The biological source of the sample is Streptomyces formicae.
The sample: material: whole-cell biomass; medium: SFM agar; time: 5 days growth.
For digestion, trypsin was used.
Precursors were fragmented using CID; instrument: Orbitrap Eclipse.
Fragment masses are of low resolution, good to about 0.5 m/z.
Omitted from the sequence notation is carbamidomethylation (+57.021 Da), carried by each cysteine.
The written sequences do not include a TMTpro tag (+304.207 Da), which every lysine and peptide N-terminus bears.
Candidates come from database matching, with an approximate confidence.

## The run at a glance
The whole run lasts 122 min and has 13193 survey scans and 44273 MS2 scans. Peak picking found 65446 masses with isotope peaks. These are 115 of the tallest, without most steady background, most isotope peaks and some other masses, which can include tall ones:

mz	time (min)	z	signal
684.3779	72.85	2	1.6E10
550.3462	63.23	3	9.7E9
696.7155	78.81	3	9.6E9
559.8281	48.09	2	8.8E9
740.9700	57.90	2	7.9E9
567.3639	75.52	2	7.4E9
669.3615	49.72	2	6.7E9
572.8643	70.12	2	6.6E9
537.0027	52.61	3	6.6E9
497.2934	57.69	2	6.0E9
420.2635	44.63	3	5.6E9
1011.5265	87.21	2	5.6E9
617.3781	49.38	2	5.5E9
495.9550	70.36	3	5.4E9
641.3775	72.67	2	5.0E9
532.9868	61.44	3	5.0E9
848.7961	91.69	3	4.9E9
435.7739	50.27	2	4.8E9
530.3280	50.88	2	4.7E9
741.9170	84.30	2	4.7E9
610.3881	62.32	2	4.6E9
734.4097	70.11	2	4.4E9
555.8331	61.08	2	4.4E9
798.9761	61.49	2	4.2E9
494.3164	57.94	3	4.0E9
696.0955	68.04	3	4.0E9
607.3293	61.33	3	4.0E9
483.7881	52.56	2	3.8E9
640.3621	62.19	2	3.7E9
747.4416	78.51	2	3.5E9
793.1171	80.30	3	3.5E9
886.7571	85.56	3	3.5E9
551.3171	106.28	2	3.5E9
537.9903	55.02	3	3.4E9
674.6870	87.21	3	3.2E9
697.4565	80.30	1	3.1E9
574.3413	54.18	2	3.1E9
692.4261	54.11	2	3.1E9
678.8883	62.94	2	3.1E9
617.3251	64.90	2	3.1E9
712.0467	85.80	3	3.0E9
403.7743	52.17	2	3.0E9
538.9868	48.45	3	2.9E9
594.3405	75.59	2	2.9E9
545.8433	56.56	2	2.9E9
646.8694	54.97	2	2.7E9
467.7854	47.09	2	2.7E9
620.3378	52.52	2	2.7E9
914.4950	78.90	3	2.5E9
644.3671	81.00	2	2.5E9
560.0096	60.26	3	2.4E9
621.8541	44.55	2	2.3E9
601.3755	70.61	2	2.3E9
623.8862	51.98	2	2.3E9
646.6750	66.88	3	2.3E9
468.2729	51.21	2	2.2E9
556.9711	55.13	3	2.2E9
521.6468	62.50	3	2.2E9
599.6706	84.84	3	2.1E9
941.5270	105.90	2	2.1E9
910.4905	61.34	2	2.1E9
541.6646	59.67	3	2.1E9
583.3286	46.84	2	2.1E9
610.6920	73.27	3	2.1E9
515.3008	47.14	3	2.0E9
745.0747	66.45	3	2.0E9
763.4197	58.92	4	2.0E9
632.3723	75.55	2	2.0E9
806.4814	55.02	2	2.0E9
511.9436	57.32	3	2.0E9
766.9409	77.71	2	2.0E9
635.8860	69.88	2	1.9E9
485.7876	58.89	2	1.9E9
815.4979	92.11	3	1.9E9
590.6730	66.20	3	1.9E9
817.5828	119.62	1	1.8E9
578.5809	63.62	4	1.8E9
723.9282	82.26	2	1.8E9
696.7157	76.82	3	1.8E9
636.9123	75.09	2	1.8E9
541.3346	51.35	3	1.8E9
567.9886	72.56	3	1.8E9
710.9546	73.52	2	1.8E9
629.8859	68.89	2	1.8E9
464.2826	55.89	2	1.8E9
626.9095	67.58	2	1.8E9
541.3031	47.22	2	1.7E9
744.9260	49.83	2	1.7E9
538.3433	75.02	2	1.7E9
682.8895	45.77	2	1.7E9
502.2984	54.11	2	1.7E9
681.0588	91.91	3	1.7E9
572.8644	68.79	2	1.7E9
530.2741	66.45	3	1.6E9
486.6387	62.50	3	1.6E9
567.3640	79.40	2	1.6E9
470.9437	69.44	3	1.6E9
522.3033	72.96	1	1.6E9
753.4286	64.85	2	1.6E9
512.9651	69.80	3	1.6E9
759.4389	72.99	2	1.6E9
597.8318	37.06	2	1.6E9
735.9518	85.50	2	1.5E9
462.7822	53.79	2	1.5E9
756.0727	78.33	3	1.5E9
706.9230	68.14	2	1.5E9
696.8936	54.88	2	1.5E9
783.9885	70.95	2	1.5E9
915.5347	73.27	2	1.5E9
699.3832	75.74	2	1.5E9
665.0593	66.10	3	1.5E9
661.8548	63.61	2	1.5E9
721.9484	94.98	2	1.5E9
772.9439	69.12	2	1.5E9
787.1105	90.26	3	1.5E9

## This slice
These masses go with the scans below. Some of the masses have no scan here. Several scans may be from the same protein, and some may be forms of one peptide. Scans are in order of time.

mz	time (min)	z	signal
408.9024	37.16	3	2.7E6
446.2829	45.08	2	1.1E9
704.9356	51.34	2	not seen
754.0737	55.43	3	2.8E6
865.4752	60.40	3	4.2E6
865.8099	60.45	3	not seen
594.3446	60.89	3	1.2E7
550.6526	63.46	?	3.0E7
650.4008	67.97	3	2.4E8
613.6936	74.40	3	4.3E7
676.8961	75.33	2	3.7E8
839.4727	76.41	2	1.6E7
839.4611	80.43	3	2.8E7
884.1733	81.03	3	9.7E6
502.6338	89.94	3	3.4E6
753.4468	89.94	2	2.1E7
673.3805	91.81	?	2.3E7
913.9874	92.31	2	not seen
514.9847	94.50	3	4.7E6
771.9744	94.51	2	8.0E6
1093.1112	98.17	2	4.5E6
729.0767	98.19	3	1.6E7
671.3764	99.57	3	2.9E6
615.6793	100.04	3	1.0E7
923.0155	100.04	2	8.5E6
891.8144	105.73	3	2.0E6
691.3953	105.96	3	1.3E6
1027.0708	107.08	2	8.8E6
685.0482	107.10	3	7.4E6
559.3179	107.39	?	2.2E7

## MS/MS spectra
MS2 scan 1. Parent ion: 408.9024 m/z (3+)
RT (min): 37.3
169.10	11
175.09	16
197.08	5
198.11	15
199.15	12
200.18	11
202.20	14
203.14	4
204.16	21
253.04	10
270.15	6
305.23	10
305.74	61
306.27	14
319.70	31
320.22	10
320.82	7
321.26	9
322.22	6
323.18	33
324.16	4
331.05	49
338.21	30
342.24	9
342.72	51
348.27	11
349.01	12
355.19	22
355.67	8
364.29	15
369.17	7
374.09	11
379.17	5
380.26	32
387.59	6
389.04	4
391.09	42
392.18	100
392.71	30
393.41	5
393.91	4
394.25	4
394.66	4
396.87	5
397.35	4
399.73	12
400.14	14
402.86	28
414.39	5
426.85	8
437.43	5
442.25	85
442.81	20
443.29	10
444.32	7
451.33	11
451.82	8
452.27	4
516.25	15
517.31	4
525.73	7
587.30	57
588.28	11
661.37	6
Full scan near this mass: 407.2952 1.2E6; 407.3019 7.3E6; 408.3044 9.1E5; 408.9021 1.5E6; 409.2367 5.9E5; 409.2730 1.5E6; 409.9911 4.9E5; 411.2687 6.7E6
Matched peaks: 392.18 is y7 2+ | 442.25 is b1 | 587.30 is y5 | 319.70 is b3 2+ | 355.19 is b4 2+ | 175.09 is y1 | 516.25 is y4 | 588.28 is y5 M+1 | 369.17 is y3 | 517.31 is y4 M+1
Possible identities:
  HPVAFGHR - secure, 98%
From: BioF2-like acetyltransferase domain-containing protein (KY5_1596, A0A291Q594)

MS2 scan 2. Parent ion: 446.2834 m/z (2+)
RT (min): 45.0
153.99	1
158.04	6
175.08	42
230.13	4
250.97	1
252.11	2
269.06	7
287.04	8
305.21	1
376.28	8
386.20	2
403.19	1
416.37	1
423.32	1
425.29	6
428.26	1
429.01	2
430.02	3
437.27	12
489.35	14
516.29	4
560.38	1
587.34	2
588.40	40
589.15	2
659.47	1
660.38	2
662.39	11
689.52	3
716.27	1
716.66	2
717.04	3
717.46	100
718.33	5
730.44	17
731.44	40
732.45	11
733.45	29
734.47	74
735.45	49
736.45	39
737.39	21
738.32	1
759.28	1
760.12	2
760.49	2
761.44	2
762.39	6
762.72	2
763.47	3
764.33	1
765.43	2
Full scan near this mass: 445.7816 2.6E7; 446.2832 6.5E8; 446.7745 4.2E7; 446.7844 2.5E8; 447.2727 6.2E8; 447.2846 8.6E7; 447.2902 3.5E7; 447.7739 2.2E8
Matched peaks: no assignments
Possible identities: none found

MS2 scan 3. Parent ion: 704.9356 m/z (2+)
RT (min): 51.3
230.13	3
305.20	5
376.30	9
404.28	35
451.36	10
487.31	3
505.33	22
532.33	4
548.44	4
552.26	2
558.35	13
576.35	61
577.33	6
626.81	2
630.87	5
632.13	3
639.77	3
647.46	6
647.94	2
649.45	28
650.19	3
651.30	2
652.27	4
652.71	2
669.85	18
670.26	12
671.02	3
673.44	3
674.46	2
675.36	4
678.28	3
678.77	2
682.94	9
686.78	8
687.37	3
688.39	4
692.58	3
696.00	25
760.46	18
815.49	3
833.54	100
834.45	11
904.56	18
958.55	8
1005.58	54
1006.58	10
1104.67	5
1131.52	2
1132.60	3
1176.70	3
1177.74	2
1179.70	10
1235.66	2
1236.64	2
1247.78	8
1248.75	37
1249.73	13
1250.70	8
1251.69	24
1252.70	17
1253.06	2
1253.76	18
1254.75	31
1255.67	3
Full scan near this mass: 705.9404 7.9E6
Matched peaks: 833.54 is y5 | 576.35 is b3 | 1005.58 is y7 | 404.28 is b1 | 649.45 is y3 | 696.00 is precursor-H2O 2+ | 505.33 is b2 | 760.46 is b5 | 904.56 is y6 | 558.35 is b3-H2O | 834.45 is y5 M+1 | 451.36 is y1 | 1006.58 is y7 M+1 | 376.30 is a1 | 958.55 is b7 | 577.33 is b3 M+1 | 548.44 is a3 | 815.49 is y5-H2O | 673.44 is b4 | 487.31 is b2-H2O | 552.26 is y2
Possible identities:
  VTAPSPTK - secure, 99%
From: Oligopeptide ABC transporter, periplasmic oligopeptide-binding protein OppA (KY5_5861c, A0A291QGP2)

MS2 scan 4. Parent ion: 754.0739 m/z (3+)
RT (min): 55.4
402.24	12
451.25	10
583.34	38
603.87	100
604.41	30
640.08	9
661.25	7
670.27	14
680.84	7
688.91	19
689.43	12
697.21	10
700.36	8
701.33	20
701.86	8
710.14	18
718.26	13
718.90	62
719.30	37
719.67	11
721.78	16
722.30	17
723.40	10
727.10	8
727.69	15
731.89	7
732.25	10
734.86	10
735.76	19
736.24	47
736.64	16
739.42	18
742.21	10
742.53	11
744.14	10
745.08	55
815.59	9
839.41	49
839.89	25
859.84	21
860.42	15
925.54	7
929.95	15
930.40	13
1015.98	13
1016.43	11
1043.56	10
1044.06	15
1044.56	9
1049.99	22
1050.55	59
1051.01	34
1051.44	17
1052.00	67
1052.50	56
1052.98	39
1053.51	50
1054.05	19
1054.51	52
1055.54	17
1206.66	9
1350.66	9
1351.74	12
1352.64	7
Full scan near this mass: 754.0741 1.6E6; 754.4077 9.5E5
Matched peaks: 603.87 is y9 2+ | 1054.51 is b7 | 839.41 is y14 2+ | 583.34 is b2 | 1055.54 is b7 M+1 | 929.95 is b12 2+ | 670.27 is b3 | 402.24 is y4 | 1043.56 is b15 2+ | 697.21 is y11 2+ | 1206.66 is y9 | 661.25 is y10 2+
Possible identities:
  YDSPTADGSKVEGIGR - secure, 99%
From: Neutral metalloproteinase (KY5_5585c, A0A291QGM5)

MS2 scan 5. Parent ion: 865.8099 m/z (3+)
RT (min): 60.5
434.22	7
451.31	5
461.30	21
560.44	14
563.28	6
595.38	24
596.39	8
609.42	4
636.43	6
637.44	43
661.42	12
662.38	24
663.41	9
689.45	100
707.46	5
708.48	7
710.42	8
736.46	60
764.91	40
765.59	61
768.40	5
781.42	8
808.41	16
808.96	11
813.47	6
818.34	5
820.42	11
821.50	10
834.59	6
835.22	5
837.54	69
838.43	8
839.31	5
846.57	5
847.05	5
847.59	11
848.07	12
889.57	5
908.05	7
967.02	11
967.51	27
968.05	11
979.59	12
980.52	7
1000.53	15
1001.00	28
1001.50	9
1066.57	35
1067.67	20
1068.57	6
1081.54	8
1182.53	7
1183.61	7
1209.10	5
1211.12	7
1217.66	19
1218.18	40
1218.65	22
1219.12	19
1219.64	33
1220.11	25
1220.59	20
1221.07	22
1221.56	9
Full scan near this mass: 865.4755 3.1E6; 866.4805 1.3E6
Matched peaks: 764.91 is b8 2+ | 1066.57 is y8 | 1001.00 is b13 2+ | 967.51 is y13 2+ | 595.38 is y3 | 662.38 is b3 | 1067.67 is y8 M+1 | 808.41 is b9 2+ | 848.07 is b10-H2O 2+ | 979.59 is y7 | 663.41 is b3 M+1 | 710.42 is y4 | 596.39 is y3 M+1 | 781.42 is y5 | 434.22 is b1 | 980.52 is y7 M+1 | 451.31 is y1 | 707.46 is b7 2+ | 818.34 is b5
Possible identities:
  EIN(deam)GVKYDSPTADGSK via the M+1 peak - probable, 90%
From: Neutral metalloproteinase (KY5_5585c, A0A291QGM5)

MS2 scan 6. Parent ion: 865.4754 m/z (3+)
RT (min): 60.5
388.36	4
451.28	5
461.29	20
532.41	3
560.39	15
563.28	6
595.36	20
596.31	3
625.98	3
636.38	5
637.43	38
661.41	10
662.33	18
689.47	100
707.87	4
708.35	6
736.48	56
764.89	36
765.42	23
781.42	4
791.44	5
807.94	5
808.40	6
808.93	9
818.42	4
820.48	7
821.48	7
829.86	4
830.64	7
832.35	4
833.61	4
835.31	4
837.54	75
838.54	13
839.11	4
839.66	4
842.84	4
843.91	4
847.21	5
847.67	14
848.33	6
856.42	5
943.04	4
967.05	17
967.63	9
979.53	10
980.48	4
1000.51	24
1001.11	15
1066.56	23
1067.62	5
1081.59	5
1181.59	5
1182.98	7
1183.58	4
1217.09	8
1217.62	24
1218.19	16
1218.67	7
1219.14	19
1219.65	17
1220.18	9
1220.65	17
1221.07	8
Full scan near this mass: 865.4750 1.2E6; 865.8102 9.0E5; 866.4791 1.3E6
Matched peaks: 764.89 is b8 2+ | 1000.51 is b13 2+ | 1066.56 is y8 | 595.36 is y3 | 662.33 is b3 | 967.05 is y13 2+ | 979.53 is y7 | 808.93 is b9 2+ | 451.28 is y1 | 1067.62 is y8 M+1 | 1181.59 is y9 | 980.48 is y7 M+1 | 781.42 is y5 | 818.42 is b5 | 943.04 is b12 2+ | 596.31 is y3 M+1
Possible identities:
  EIN(deam)GVKYDSPTADGSK - probable, 95%
From: Neutral metalloproteinase (KY5_5585c, A0A291QGM5)

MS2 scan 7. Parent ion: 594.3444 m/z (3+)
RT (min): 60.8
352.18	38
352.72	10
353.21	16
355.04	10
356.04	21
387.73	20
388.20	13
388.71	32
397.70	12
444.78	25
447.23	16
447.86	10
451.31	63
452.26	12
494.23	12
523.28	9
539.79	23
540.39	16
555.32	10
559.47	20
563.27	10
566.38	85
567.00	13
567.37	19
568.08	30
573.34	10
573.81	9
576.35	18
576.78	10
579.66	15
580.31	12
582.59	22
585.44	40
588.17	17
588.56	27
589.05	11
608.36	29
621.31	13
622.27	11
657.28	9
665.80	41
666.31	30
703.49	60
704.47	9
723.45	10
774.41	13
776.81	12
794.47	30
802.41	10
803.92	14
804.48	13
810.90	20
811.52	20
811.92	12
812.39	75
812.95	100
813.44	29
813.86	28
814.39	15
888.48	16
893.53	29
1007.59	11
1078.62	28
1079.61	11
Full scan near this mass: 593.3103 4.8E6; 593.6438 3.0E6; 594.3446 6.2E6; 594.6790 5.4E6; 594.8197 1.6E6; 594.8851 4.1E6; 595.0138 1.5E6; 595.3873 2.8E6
Matched peaks: 566.38 is y2 | 451.31 is y1 | 703.49 is y3 or y10 2+ | 665.80 is b10 2+ | 352.18 is y3 2+ | 388.71 is b5-H2O 2+ | 794.47 is b5 | 608.36 is b9 2+ | 893.53 is b6 | 1078.62 is b8 | 588.56 is precursor-H2O 3+ | 444.78 is y5 2+ | 539.79 is b8 2+ | 888.48 is y5 | 447.23 is b6 2+ | 774.41 is y4 | 397.70 is b5 2+ | 580.31 is y8 2+ | 494.23 is y6 2+ | 452.26 is y1 M+1 | 1079.61 is b8 M+1 | 1007.59 is b7 | 723.45 is b4 | 523.28 is b2
Possible identities:
  AFVTAVNAHDK - secure, 99%
From: SnoaL-like domain-containing protein (KY5_2292c, A0A291Q694)

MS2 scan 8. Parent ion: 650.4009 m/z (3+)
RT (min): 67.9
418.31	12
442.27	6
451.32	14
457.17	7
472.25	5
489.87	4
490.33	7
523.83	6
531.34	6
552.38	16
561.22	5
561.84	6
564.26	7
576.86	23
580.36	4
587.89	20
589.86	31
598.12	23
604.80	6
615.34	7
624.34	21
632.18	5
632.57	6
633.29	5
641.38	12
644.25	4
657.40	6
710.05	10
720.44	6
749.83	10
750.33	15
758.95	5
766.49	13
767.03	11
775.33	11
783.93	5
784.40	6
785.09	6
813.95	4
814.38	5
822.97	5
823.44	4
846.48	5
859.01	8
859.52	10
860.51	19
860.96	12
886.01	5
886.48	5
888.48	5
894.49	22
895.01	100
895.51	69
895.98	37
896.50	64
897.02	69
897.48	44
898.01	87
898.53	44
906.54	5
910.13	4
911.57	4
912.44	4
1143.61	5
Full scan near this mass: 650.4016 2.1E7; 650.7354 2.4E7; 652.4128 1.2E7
Matched peaks: 587.89 is y5 2+ | 552.38 is y4 2+ | 750.33 is b8 2+ | 451.32 is y1 | 766.49 is y8 2+ | 418.31 is b1 | 775.33 is b4 | 710.05 is y7 2+ | 531.34 is b2 | 846.48 is b5
Possible identities:
  LLDEAGYKK - probable, 90%
From: Oligopeptide ABC transporter, periplasmic oligopeptide-binding protein OppA (KY5_5861c, A0A291QGP2)

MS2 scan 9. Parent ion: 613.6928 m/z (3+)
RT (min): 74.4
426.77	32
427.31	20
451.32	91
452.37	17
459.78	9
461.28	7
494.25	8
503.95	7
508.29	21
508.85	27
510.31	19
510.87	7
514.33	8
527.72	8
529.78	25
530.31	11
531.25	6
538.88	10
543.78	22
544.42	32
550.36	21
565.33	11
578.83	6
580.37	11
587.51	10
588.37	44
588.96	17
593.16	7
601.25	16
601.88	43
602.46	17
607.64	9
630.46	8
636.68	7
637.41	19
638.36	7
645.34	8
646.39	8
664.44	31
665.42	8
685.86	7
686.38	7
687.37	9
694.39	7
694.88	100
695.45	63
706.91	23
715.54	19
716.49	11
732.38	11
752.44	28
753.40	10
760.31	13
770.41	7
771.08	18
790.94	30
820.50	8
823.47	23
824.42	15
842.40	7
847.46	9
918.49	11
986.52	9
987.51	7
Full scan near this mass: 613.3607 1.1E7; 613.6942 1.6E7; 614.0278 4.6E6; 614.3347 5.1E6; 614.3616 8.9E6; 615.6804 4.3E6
Matched peaks: 694.88 is b11 2+ | 451.32 is y1 | 588.37 is b9 2+ | 664.44 is y3 | 550.36 is y2 | 510.31 is b7 2+ | 452.37 is y1 M+1 | 732.38 is b5 | 918.49 is b6 | 538.88 is b8 2+ | 459.78 is b6 2+ | 646.39 is y3-H2O | 820.50 is y5 | 645.34 is b10 2+ | 665.42 is y3 M+1 | 685.86 is b11-H2O 2+
Possible identities:
  GVEAAWTGVNVK - probable, 90%
From: Neutral metalloproteinase (KY5_5585c, A0A291QGM5)

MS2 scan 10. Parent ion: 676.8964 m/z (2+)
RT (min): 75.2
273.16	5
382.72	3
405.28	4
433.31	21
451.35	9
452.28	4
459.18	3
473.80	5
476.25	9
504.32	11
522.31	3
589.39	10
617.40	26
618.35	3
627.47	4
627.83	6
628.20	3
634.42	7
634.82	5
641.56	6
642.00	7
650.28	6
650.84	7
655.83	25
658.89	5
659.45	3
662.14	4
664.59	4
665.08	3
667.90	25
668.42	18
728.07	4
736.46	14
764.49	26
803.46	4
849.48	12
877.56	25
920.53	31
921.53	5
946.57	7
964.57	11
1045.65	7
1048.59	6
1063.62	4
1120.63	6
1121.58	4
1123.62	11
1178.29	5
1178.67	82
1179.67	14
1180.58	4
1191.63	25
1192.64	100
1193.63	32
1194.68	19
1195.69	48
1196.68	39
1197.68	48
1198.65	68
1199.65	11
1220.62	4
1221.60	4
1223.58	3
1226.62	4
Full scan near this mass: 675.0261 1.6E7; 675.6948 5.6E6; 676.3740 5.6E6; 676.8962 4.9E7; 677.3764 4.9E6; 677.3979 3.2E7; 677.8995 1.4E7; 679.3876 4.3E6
Matched peaks: 1178.67 is b8 | 920.53 is y8 | 617.40 is b3 | 764.49 is b4 | 877.56 is b5 | 667.90 is precursor-H2O 2+ | 433.31 is b1 | 1179.67 is b8 M+1 | 736.46 is y6 | 849.48 is y7 | 504.32 is b2 | 964.57 is b6 | 589.39 is y5 or a3 | 476.25 is y4 | 1045.65 is b7-H2O | 946.57 is b6-H2O | 273.16 is y2-NH3 | 921.53 is y8 M+1 | 405.28 is a1 | 1063.62 is b7 | 618.35 is b3 M+1 | 459.18 is y4-NH3
Possible identities:
  QALFLSVDR - secure, 99%
From: Oligopeptide ABC transporter, periplasmic oligopeptide-binding protein OppA (KY5_5861c, A0A291QGP2)

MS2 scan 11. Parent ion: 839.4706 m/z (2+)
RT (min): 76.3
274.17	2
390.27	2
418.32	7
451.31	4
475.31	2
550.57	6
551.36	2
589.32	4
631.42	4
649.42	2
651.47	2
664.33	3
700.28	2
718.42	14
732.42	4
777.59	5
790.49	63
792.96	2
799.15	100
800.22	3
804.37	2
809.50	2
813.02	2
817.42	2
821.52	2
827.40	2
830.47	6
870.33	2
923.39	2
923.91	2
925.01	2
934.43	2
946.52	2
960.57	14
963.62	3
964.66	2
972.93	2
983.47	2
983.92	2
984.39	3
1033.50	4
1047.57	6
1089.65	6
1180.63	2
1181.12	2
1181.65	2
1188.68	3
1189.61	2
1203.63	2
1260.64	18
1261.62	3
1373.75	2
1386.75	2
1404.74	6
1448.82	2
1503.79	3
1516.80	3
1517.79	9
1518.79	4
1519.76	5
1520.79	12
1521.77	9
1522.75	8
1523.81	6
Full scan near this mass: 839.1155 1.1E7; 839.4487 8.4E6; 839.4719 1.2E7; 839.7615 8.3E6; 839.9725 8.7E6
Matched peaks: 1260.64 is y12 | 960.57 is b7 | 718.42 is y6 | 418.32 is b1 | 1404.74 is b11 | 1047.57 is y9 | 830.47 is precursor-H2O 2+ | 1089.65 is b8 | 631.42 is b4 | 732.42 is b5 | 589.32 is y5 | 1188.68 is b9 | 1503.79 is b12 | 1261.62 is y12 M+1 | 1203.63 is y11 | 946.52 is y8 | 274.17 is y2 | 1189.61 is b9 M+1 | 1386.75 is b11-H2O | 390.27 is a1 | 475.31 is b2
Possible identities:
  LGGVTLDEVSEVR - secure, 99%
From: Ribonuclease Z (rnz, A0A291Q7H9)

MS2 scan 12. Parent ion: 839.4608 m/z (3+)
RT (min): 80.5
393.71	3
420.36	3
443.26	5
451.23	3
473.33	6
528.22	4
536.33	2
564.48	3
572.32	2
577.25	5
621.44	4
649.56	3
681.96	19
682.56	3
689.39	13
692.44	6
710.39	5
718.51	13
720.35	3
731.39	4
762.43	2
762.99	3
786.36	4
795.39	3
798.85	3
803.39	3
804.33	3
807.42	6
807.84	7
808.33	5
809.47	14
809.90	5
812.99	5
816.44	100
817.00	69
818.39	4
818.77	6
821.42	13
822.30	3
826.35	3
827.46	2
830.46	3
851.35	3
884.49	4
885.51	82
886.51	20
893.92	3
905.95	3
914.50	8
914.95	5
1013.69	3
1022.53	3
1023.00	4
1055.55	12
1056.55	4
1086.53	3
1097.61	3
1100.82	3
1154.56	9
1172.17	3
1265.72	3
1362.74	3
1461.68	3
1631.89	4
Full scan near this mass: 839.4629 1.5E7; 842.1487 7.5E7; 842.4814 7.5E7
Matched peaks: 816.44 is y17 2+ | 885.51 is b6 | 886.51 is b6 M+1 | 681.96 is y14 2+ | 689.39 is b4 | 1055.55 is y11 | 1154.56 is b9 | 914.50 is y19 2+ | 473.33 is y5 | 710.39 is y15 2+ | 1056.55 is y11 M+1 | 1631.89 is y17 | 731.39 is b12 2+ | 528.22 is y11 2+ | 1362.74 is y14 | 1097.61 is b8 | 1265.72 is y13 | 1022.53 is b18 2+ | 1086.53 is b20 2+ | 1461.68 is b12 | 572.32 is y6
Possible identities:
  SAPEPVPDGPPLPDGTLVGAAVR - probable, 90%
From: Putative DNA-binding protein (KY5_3644, A0A291QAL0)

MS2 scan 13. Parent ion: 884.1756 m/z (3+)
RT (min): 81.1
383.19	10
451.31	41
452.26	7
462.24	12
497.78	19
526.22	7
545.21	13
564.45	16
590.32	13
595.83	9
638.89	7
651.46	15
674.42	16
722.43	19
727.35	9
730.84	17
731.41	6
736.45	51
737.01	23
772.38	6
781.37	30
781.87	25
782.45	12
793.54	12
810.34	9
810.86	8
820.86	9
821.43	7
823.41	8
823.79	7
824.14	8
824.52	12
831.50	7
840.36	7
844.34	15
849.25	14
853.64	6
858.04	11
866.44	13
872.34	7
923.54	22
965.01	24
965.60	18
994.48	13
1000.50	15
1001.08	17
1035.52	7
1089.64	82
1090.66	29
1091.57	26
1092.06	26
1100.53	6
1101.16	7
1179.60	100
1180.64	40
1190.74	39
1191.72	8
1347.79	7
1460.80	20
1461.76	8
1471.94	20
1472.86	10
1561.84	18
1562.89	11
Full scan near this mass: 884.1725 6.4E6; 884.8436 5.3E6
Matched peaks: 1179.60 is b9 | 1089.64 is y8 | 736.45 is y12 2+ | 451.31 is y1 | 1180.64 is b9 M+1 | 1190.74 is y9 | 781.37 is b13 2+ | 1090.66 is y8 M+1 | 965.01 is b17 2+ | 923.54 is b6 | 1460.80 is b12 | 1471.94 is y12 | 497.78 is b7 2+ | 722.43 is y4 | 1561.84 is b13 | 730.84 is b12 2+ | 674.42 is b11 2+ | 564.45 is y2 | 651.46 is y3 | 1000.50 is b18 2+ | 590.32 is b3 | 994.48 is b7 | 462.24 is b6 2+ | 793.54 is y5 | 824.52 is b5 | 1562.89 is b13 M+1 | 1472.86 is y12 M+1 | 595.83 is y9 2+ | 1461.76 is b12 M+1 | 1191.72 is y9 M+1 | 638.89 is b10 2+ | 1347.79 is b11 | 452.26 is y1 M+1 | 772.38 is b13-H2O 2+ | 1100.53 is b20 2+
Possible identities:
  GEVSFVAGQPALTPAQAASLK - secure, 99%
From: Oligopeptide ABC transporter, periplasmic oligopeptide-binding protein OppA (KY5_5861c, A0A291QGP2)

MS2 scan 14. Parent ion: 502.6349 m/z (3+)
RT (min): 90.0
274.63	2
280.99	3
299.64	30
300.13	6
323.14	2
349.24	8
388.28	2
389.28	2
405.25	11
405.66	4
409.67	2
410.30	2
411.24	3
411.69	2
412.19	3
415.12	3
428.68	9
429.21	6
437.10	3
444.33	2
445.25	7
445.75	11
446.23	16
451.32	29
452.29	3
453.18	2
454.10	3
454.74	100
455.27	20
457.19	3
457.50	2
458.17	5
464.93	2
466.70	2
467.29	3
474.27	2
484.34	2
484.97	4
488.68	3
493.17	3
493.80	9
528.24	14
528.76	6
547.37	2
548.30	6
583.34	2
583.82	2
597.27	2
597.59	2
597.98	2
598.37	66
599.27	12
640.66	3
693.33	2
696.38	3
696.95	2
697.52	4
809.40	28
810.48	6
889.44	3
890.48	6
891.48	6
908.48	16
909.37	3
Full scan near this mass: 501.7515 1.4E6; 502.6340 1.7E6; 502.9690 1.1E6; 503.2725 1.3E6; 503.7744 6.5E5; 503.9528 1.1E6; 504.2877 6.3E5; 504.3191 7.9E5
Matched peaks: 454.74 is b5 2+ | 598.37 is y2 | 299.64 is y2 2+ | 451.32 is y1 | 809.40 is b4 | 908.48 is b5 | 528.24 is b6 2+ or y6 2+ | 599.27 is y2 M+1 | 445.75 is b5-H2O 2+ | 405.25 is b4 2+ | 349.24 is y3 2+ | 890.48 is b5-H2O | 697.52 is y3 | 696.38 is b3 | 909.37 is b5 M+1
Possible identities:
  FDELVFK - secure, 99%
From: Oligopeptide ABC transporter, periplasmic oligopeptide-binding protein OppA (KY5_5861c, A0A291QGP2)

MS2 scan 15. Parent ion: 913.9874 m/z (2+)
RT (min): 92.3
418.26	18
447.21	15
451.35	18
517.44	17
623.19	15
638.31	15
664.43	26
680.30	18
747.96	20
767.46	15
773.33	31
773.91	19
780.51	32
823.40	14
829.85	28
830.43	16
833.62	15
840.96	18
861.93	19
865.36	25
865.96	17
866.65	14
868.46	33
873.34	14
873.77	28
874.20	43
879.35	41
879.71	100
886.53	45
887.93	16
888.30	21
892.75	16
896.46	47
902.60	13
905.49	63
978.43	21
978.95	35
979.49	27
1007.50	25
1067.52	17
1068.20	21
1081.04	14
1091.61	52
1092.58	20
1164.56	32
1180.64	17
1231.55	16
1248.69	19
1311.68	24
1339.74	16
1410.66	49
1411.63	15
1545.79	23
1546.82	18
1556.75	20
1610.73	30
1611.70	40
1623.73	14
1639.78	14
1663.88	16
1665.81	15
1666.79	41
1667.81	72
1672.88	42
Matched peaks: no assignments
Possible identities: no confident match

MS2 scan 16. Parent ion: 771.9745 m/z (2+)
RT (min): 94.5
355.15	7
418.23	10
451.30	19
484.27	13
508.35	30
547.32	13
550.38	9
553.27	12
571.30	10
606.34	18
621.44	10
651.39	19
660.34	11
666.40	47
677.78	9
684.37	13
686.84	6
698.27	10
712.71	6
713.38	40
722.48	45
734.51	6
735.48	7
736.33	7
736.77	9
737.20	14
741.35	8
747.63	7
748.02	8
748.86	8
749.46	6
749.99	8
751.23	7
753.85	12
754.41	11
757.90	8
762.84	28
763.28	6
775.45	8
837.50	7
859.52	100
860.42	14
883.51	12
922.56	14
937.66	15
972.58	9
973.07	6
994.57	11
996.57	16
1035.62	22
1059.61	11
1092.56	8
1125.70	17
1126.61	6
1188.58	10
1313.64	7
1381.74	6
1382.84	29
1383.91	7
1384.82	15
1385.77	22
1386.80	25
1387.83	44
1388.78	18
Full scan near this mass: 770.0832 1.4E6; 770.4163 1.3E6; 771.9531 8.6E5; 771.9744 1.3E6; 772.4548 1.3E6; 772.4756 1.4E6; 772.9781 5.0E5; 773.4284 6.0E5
Matched peaks: 508.35 is y2 | 762.84 is precursor-H2O 2+ | 1035.62 is b6 | 451.30 is y1 | 1125.70 is y7 | 996.57 is y6 | 922.56 is b5 | 547.32 is b2 | 883.51 is y5 | 660.34 is b3 | 621.44 is y3 | 418.23 is b1 | 775.45 is b4 | 1092.56 is b7 | 1126.61 is y7 M+1
Possible identities:
  LELDFLGK - secure, 99%
From: Peptidase (KY5_1083, A0A291Q2Y9)

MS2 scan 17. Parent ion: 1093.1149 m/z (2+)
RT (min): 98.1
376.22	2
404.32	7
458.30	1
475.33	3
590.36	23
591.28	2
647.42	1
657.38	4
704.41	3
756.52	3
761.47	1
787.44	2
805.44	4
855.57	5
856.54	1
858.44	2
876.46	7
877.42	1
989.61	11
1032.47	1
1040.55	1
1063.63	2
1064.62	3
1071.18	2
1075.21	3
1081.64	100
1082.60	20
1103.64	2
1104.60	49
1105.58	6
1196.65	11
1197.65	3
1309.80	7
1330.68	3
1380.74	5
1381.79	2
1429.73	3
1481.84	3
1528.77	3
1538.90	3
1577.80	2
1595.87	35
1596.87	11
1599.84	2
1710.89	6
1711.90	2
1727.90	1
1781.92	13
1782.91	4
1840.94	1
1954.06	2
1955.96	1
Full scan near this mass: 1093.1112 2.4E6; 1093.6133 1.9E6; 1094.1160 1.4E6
Matched peaks: 1081.64 is y10 | 1104.60 is b9 | 1595.87 is y16 | 590.36 is b3 | 1082.60 is y10 M+1 | 1781.92 is y18 | 1196.65 is y11 | 989.61 is b8 | 1596.87 is y16 M+1 | 404.32 is b1 | 876.46 is b7 | 1309.80 is y12 | 1105.58 is b9 M+1 | 855.57 is y8 | 1380.74 is y13 | 805.44 is b6 | 657.38 is y6 | 1782.91 is y18 M+1 | 756.52 is y7 | 475.33 is b2 | 1528.77 is b13 | 1064.62 is y10-NH3 | 1197.65 is y11 M+1 | 1330.68 is b11 | 1481.84 is y14 | 1429.73 is b12 | 704.41 is b5 | 1538.90 is y15 | 858.44 is b7-H2O | 1063.63 is y10-H2O | 591.28 is b3 M+1 | 1599.84 is b14 | 1381.79 is y13 M+1 | 787.44 is b6-H2O | 1954.06 is b17 | 1840.94 is b16 | 1727.90 is b15 | 856.54 is y8 M+1 | 877.42 is b7 M+1 | 458.30 is y4
Possible identities:
  VADGGTALDPEVVAQLLGR - secure, 99%
From: Putative two-component system response regulator (KY5_4745c, A0A291QE78)

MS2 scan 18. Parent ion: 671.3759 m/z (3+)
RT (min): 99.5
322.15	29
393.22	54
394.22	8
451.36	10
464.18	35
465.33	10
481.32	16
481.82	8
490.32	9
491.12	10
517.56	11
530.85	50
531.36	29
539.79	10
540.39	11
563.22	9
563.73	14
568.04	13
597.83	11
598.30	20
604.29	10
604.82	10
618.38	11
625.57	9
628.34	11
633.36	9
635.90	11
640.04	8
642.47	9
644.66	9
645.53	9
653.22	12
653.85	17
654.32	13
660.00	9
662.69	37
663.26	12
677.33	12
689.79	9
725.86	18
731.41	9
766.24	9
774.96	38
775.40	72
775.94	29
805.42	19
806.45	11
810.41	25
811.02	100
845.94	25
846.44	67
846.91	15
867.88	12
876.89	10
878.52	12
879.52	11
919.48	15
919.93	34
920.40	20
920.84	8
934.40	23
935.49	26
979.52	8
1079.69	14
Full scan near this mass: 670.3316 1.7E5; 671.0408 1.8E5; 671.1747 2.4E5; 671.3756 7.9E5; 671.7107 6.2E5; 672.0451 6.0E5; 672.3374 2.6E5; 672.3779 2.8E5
Matched peaks: 775.40 is b11 2+ | 846.44 is b13 2+ | 393.22 is y3 | 530.85 is b7-H2O 2+ | 464.18 is y4 | 919.93 is b14 2+ | 322.15 is y2 | 934.40 is y8 | 805.42 is y7 | 568.04 is y10 2+ | 677.33 is y6 | 878.52 is b5 | 806.45 is y7 M+1 | 618.38 is b3 | 604.29 is b8 2+ | 465.33 is y4 M+1 | 539.79 is b7 2+ | 731.41 is b4 | 563.22 is y5 | 394.22 is y3 M+1 | 979.52 is b6
Possible identities:
  ALELFTVEQNVAAFR - secure, 99%
From: D-inositol 3-phosphate glycosyltransferase (KY5_5286, A0A291QFP8)

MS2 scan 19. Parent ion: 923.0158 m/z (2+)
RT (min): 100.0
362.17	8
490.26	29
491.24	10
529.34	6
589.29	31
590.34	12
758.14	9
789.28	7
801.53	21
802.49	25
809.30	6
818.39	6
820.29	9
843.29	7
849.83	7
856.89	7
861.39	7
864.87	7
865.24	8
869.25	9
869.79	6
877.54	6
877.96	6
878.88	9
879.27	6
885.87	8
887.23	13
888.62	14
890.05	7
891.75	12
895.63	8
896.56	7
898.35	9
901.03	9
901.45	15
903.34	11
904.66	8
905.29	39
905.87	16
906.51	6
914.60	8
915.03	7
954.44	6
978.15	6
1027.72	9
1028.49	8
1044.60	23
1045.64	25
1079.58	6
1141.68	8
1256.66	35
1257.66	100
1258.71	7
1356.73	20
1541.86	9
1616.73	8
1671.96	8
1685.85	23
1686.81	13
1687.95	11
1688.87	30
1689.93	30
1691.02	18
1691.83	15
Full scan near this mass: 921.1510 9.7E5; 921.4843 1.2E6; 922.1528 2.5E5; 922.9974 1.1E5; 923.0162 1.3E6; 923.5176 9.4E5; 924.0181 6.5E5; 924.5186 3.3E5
Matched peaks: 1256.66 is y11 | 589.29 is b3 | 490.26 is b2 | 1044.60 is y9 | 801.53 is b5 | 590.34 is b3 M+1 | 491.24 is b2 M+1 | 1027.72 is b7 | 362.17 is b1 | 1141.68 is y10-H2O | 529.34 is y5 | 818.39 is y7
Possible identities:
  GQVPDLICEVLAAR - secure, 99%
From: Putative transcriptional regulator (KY5_1389c, A0A291Q4I0)

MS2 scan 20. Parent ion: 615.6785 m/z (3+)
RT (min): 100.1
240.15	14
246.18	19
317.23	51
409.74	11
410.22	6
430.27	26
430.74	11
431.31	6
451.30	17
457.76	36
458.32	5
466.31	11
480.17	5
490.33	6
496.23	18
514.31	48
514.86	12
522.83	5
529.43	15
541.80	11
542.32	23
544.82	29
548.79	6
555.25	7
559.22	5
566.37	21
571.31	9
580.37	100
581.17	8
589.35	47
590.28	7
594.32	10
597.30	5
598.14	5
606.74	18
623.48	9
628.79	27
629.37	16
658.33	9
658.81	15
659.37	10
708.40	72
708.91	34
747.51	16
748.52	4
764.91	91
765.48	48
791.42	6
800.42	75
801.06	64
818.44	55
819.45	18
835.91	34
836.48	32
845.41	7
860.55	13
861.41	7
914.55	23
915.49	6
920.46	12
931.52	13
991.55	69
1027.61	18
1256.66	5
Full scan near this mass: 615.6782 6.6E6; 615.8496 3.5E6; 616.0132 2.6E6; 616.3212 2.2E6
Same neutral mass as scan 19, at another charge and at about the same time. Shared peaks include that scan's b2, b3, b7, y5, y7 and y11.
Matched peaks: 580.37 is y10 2+ | 764.91 is b11 2+ | 800.42 is b12 2+ | 708.40 is b10 2+ | 818.44 is y7 | 317.23 is y3 | 514.31 is b7 2+ | 589.35 is b3 | 835.91 is b13 2+ | 628.79 is y11 2+ | 430.27 is y4 | 914.55 is b6 | 246.18 is y2 | 819.45 is y7 M+1 | 1027.61 is b7 | 658.81 is b9 2+ | 529.43 is y5 | 931.52 is y8 | 409.74 is y7 2+ | 466.31 is y8 2+ | 594.32 is b8 2+ | 571.31 is b3-H2O or y10-H2O 2+ | 658.33 is y6 | 590.28 is b3 M+1 | 791.42 is b12-H2O 2+ | 490.33 is b2 | 915.49 is b6 M+1 | 1256.66 is y11 | 522.83 is y9 2+
Possible identities:
  GQVPDLICEVLAAR - secure, 99%
From: Putative transcriptional regulator (KY5_1389c, A0A291Q4I0)

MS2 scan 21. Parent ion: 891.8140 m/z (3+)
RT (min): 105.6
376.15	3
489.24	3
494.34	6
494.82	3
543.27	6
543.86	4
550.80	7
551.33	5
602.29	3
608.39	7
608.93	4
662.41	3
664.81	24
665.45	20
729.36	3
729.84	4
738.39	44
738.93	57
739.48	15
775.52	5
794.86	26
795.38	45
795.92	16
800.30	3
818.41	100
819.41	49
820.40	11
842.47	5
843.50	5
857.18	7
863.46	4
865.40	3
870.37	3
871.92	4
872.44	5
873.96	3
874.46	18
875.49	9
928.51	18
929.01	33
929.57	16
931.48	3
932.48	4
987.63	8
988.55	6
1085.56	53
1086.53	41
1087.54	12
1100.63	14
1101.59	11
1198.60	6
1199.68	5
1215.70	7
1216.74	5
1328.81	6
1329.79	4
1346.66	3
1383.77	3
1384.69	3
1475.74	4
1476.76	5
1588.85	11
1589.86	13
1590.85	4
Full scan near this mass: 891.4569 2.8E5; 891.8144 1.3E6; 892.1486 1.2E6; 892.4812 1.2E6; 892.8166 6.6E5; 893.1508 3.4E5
Matched peaks: 818.41 is y7 | 1085.56 is y10 | 819.41 is y7 M+1 | 795.38 is b12 2+ | 738.39 is b11 2+ | 1086.53 is y10 M+1 | 929.01 is b15 2+ | 874.46 is b6 | 1100.63 is b8 | 1589.86 is b12 M+1 | 1101.59 is b8 M+1 | 1588.85 is b12 | 875.49 is b6 M+1 | 987.63 is b7 | 1215.70 is b9 | 1328.81 is b10 | 543.27 is y10 2+ | 1198.60 is y11 | 775.52 is b5 | 1216.74 is b9 M+1 | 1199.68 is y11 M+1 | 1475.74 is b11 | 1329.79 is b10 M+1 | 871.92 is b14 2+ | 662.41 is b4 | 931.48 is y8 | 800.30 is y7-H2O
Possible identities:
  NGADLVLLDLM(ox)LPGLPGTEVCR - secure, 99%
From: Sensory transduction protein RegX3 (KY5_3736c, A0A291QBA7)

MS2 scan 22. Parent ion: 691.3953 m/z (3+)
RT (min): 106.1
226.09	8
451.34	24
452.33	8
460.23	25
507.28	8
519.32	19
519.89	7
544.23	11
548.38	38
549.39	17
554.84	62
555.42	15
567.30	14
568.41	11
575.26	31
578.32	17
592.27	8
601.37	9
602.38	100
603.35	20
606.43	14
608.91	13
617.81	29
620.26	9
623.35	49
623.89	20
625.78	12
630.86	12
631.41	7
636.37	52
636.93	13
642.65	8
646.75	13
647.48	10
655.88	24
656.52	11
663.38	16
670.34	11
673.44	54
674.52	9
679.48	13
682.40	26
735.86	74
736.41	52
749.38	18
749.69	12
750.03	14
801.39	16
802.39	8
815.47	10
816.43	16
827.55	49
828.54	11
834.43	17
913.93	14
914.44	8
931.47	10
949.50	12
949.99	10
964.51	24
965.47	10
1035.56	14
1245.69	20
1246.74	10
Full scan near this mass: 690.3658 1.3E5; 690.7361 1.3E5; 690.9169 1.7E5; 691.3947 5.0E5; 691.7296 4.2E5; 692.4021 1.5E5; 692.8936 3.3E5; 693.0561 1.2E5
Matched peaks: 602.38 is b3 | 735.86 is y13 2+ | 554.84 is b8 2+ | 636.37 is b9 2+ | 827.55 is b5 | 623.35 is y11 2+ | 575.26 is y5 | 460.23 is y4 | 964.51 is y8 | 1245.69 is y11 | 603.35 is b3 M+1 | 749.38 is b11 2+ | 834.43 is y15 2+ | 801.39 is y7 | 1035.56 is y9 | 913.93 is b14 2+ | 949.50 is b15 2+ | 670.34 is y6-H2O | 828.54 is b5 M+1 | 965.47 is y8 M+1 | 1246.74 is y11 M+1 | 802.39 is y7 M+1
Possible identities:
  TPVPQPLAYLIDDVAR - secure, 99%
From: Putative DNA-binding protein (KY5_3644, A0A291QAL0)

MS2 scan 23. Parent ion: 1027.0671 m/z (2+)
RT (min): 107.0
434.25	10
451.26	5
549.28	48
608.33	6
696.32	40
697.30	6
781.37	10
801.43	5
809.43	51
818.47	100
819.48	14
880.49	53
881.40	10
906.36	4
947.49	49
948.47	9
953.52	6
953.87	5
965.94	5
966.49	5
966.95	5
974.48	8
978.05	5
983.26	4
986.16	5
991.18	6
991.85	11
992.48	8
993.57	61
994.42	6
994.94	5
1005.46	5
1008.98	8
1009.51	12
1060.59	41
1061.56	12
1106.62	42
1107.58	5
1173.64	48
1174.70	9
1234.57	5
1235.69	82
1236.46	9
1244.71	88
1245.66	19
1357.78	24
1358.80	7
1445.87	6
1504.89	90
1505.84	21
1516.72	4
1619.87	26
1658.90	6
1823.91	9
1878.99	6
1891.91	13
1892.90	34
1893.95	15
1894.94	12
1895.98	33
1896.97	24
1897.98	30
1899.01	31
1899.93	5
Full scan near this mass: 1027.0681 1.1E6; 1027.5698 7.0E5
Matched peaks: 818.47 is y8 | 1504.89 is y14 | 1244.71 is y12 | 1235.69 is b8 | 993.57 is b6 | 880.49 is b5 | 809.43 is b4 | 947.49 is y9 | 549.28 is b2 | 1173.64 is y11 | 1106.62 is b7 | 1060.59 is y10 | 696.32 is b3 | 1619.87 is y15 | 1357.78 is y13 | 1505.84 is y14 M+1 | 1245.66 is y12 M+1 | 819.48 is y8 M+1 | 1061.56 is y10 M+1 | 434.25 is b1 | 781.37 is a4 | 881.40 is b5 M+1 | 1174.70 is y11 M+1 | 948.47 is y9 M+1 | 1358.80 is y13 M+1 | 697.30 is b3 M+1 | 1878.99 is b15 | 608.33 is y6 | 994.42 is b6 M+1 | 1658.90 is b13 | 1445.87 is b10 | 1107.58 is b7 M+1 | 1516.72 is b11
Possible identities:
  EDFIALLEPIAAAGYR - secure, 99%
From: N-formylglutamate deformylase (KY5_5272c, A0A291QEQ9)

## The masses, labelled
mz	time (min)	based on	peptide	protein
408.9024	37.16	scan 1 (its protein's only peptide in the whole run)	HPVAFGHR	BioF2-like acetyltransferase domain-containing protein (A0A291Q594) (rests on one peptide)
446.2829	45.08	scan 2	unlabelled	-
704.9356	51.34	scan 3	VTAPSPTK	Oligopeptide ABC transporter, periplasmic oligopeptide-binding protein OppA (A0A291QGP2)
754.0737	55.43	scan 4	YDSPTADGSKVEGIGR	Neutral metalloproteinase (A0A291QGM5)
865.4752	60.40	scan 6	EIN(deam)GVKYDSPTADGSK	Neutral metalloproteinase (A0A291QGM5)
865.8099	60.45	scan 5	EIN(deam)GVKYDSPTADGSK via the M+1 peak	Neutral metalloproteinase (A0A291QGM5)
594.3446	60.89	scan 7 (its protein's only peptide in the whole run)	AFVTAVNAHDK	SnoaL-like domain-containing protein (A0A291Q694) (rests on one peptide)
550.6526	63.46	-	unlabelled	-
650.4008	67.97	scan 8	LLDEAGYKK	Oligopeptide ABC transporter, periplasmic oligopeptide-binding protein OppA (A0A291QGP2)
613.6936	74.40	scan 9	GVEAAWTGVNVK	Neutral metalloproteinase (A0A291QGM5)
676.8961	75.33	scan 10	QALFLSVDR	Oligopeptide ABC transporter, periplasmic oligopeptide-binding protein OppA (A0A291QGP2)
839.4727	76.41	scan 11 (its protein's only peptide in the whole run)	LGGVTLDEVSEVR	rnz (rests on one peptide)
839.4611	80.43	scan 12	SAPEPVPDGPPLPDGTLVGAAVR	Putative DNA-binding protein (A0A291QAL0)
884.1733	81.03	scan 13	GEVSFVAGQPALTPAQAASLK	Oligopeptide ABC transporter, periplasmic oligopeptide-binding protein OppA (A0A291QGP2)
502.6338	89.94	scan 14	FDELVFK	Oligopeptide ABC transporter, periplasmic oligopeptide-binding protein OppA (A0A291QGP2)
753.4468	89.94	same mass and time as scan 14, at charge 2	FDELVFK	Oligopeptide ABC transporter, periplasmic oligopeptide-binding protein OppA (A0A291QGP2)
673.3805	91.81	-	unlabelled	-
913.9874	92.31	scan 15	unlabelled	-
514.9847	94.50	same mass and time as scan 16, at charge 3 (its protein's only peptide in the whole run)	LELDFLGK	Peptidase (A0A291Q2Y9) (rests on one peptide)
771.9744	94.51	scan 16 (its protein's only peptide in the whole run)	LELDFLGK	Peptidase (A0A291Q2Y9) (rests on one peptide)
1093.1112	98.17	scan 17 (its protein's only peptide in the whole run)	VADGGTALDPEVVAQLLGR	Putative two-component system response regulator (A0A291QE78) (rests on one peptide)
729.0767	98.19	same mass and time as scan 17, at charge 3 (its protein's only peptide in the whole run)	VADGGTALDPEVVAQLLGR	Putative two-component system response regulator (A0A291QE78) (rests on one peptide)
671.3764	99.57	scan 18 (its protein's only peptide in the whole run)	ALELFTVEQNVAAFR	D-inositol 3-phosphate glycosyltransferase (A0A291QFP8) (rests on one peptide)
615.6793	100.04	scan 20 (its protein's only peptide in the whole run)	GQVPDLICEVLAAR	Putative transcriptional regulator (A0A291Q4I0) (rests on one peptide)
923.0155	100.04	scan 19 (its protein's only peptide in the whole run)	GQVPDLICEVLAAR	Putative transcriptional regulator (A0A291Q4I0) (rests on one peptide)
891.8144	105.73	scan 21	NGADLVLLDLM(ox)LPGLPGTEVCR	Sensory transduction protein RegX3 (A0A291QBA7)
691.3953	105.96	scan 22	TPVPQPLAYLIDDVAR	Putative DNA-binding protein (A0A291QAL0)
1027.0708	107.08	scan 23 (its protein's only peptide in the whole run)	EDFIALLEPIAAAGYR	N-formylglutamate deformylase (A0A291QEQ9) (rests on one peptide)
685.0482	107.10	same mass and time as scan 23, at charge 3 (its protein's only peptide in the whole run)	EDFIALLEPIAAAGYR	N-formylglutamate deformylase (A0A291QEQ9) (rests on one peptide)
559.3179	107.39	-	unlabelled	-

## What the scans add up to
- Scans 3, 8, 10, 13 and 14: 5 peptides of Oligopeptide ABC transporter, periplasmic oligopeptide-binding protein OppA (KY5_5861c, A0A291QGP2). These scans cover residues 171-178, 251-257, 272-292, 338-346 and 392-400 of its 628 residues.
- Scans 4, 5, 6 and 9: 3 peptides of Neutral metalloproteinase (KY5_5585c, A0A291QGM5). These scans cover residues 465-486 and 531-542 of its 542 residues.
- Scans 12 and 22: 2 peptides of Putative DNA-binding protein (KY5_3644, A0A291QAL0). These scans cover residues 615-630 and 717-739 of its 838 residues.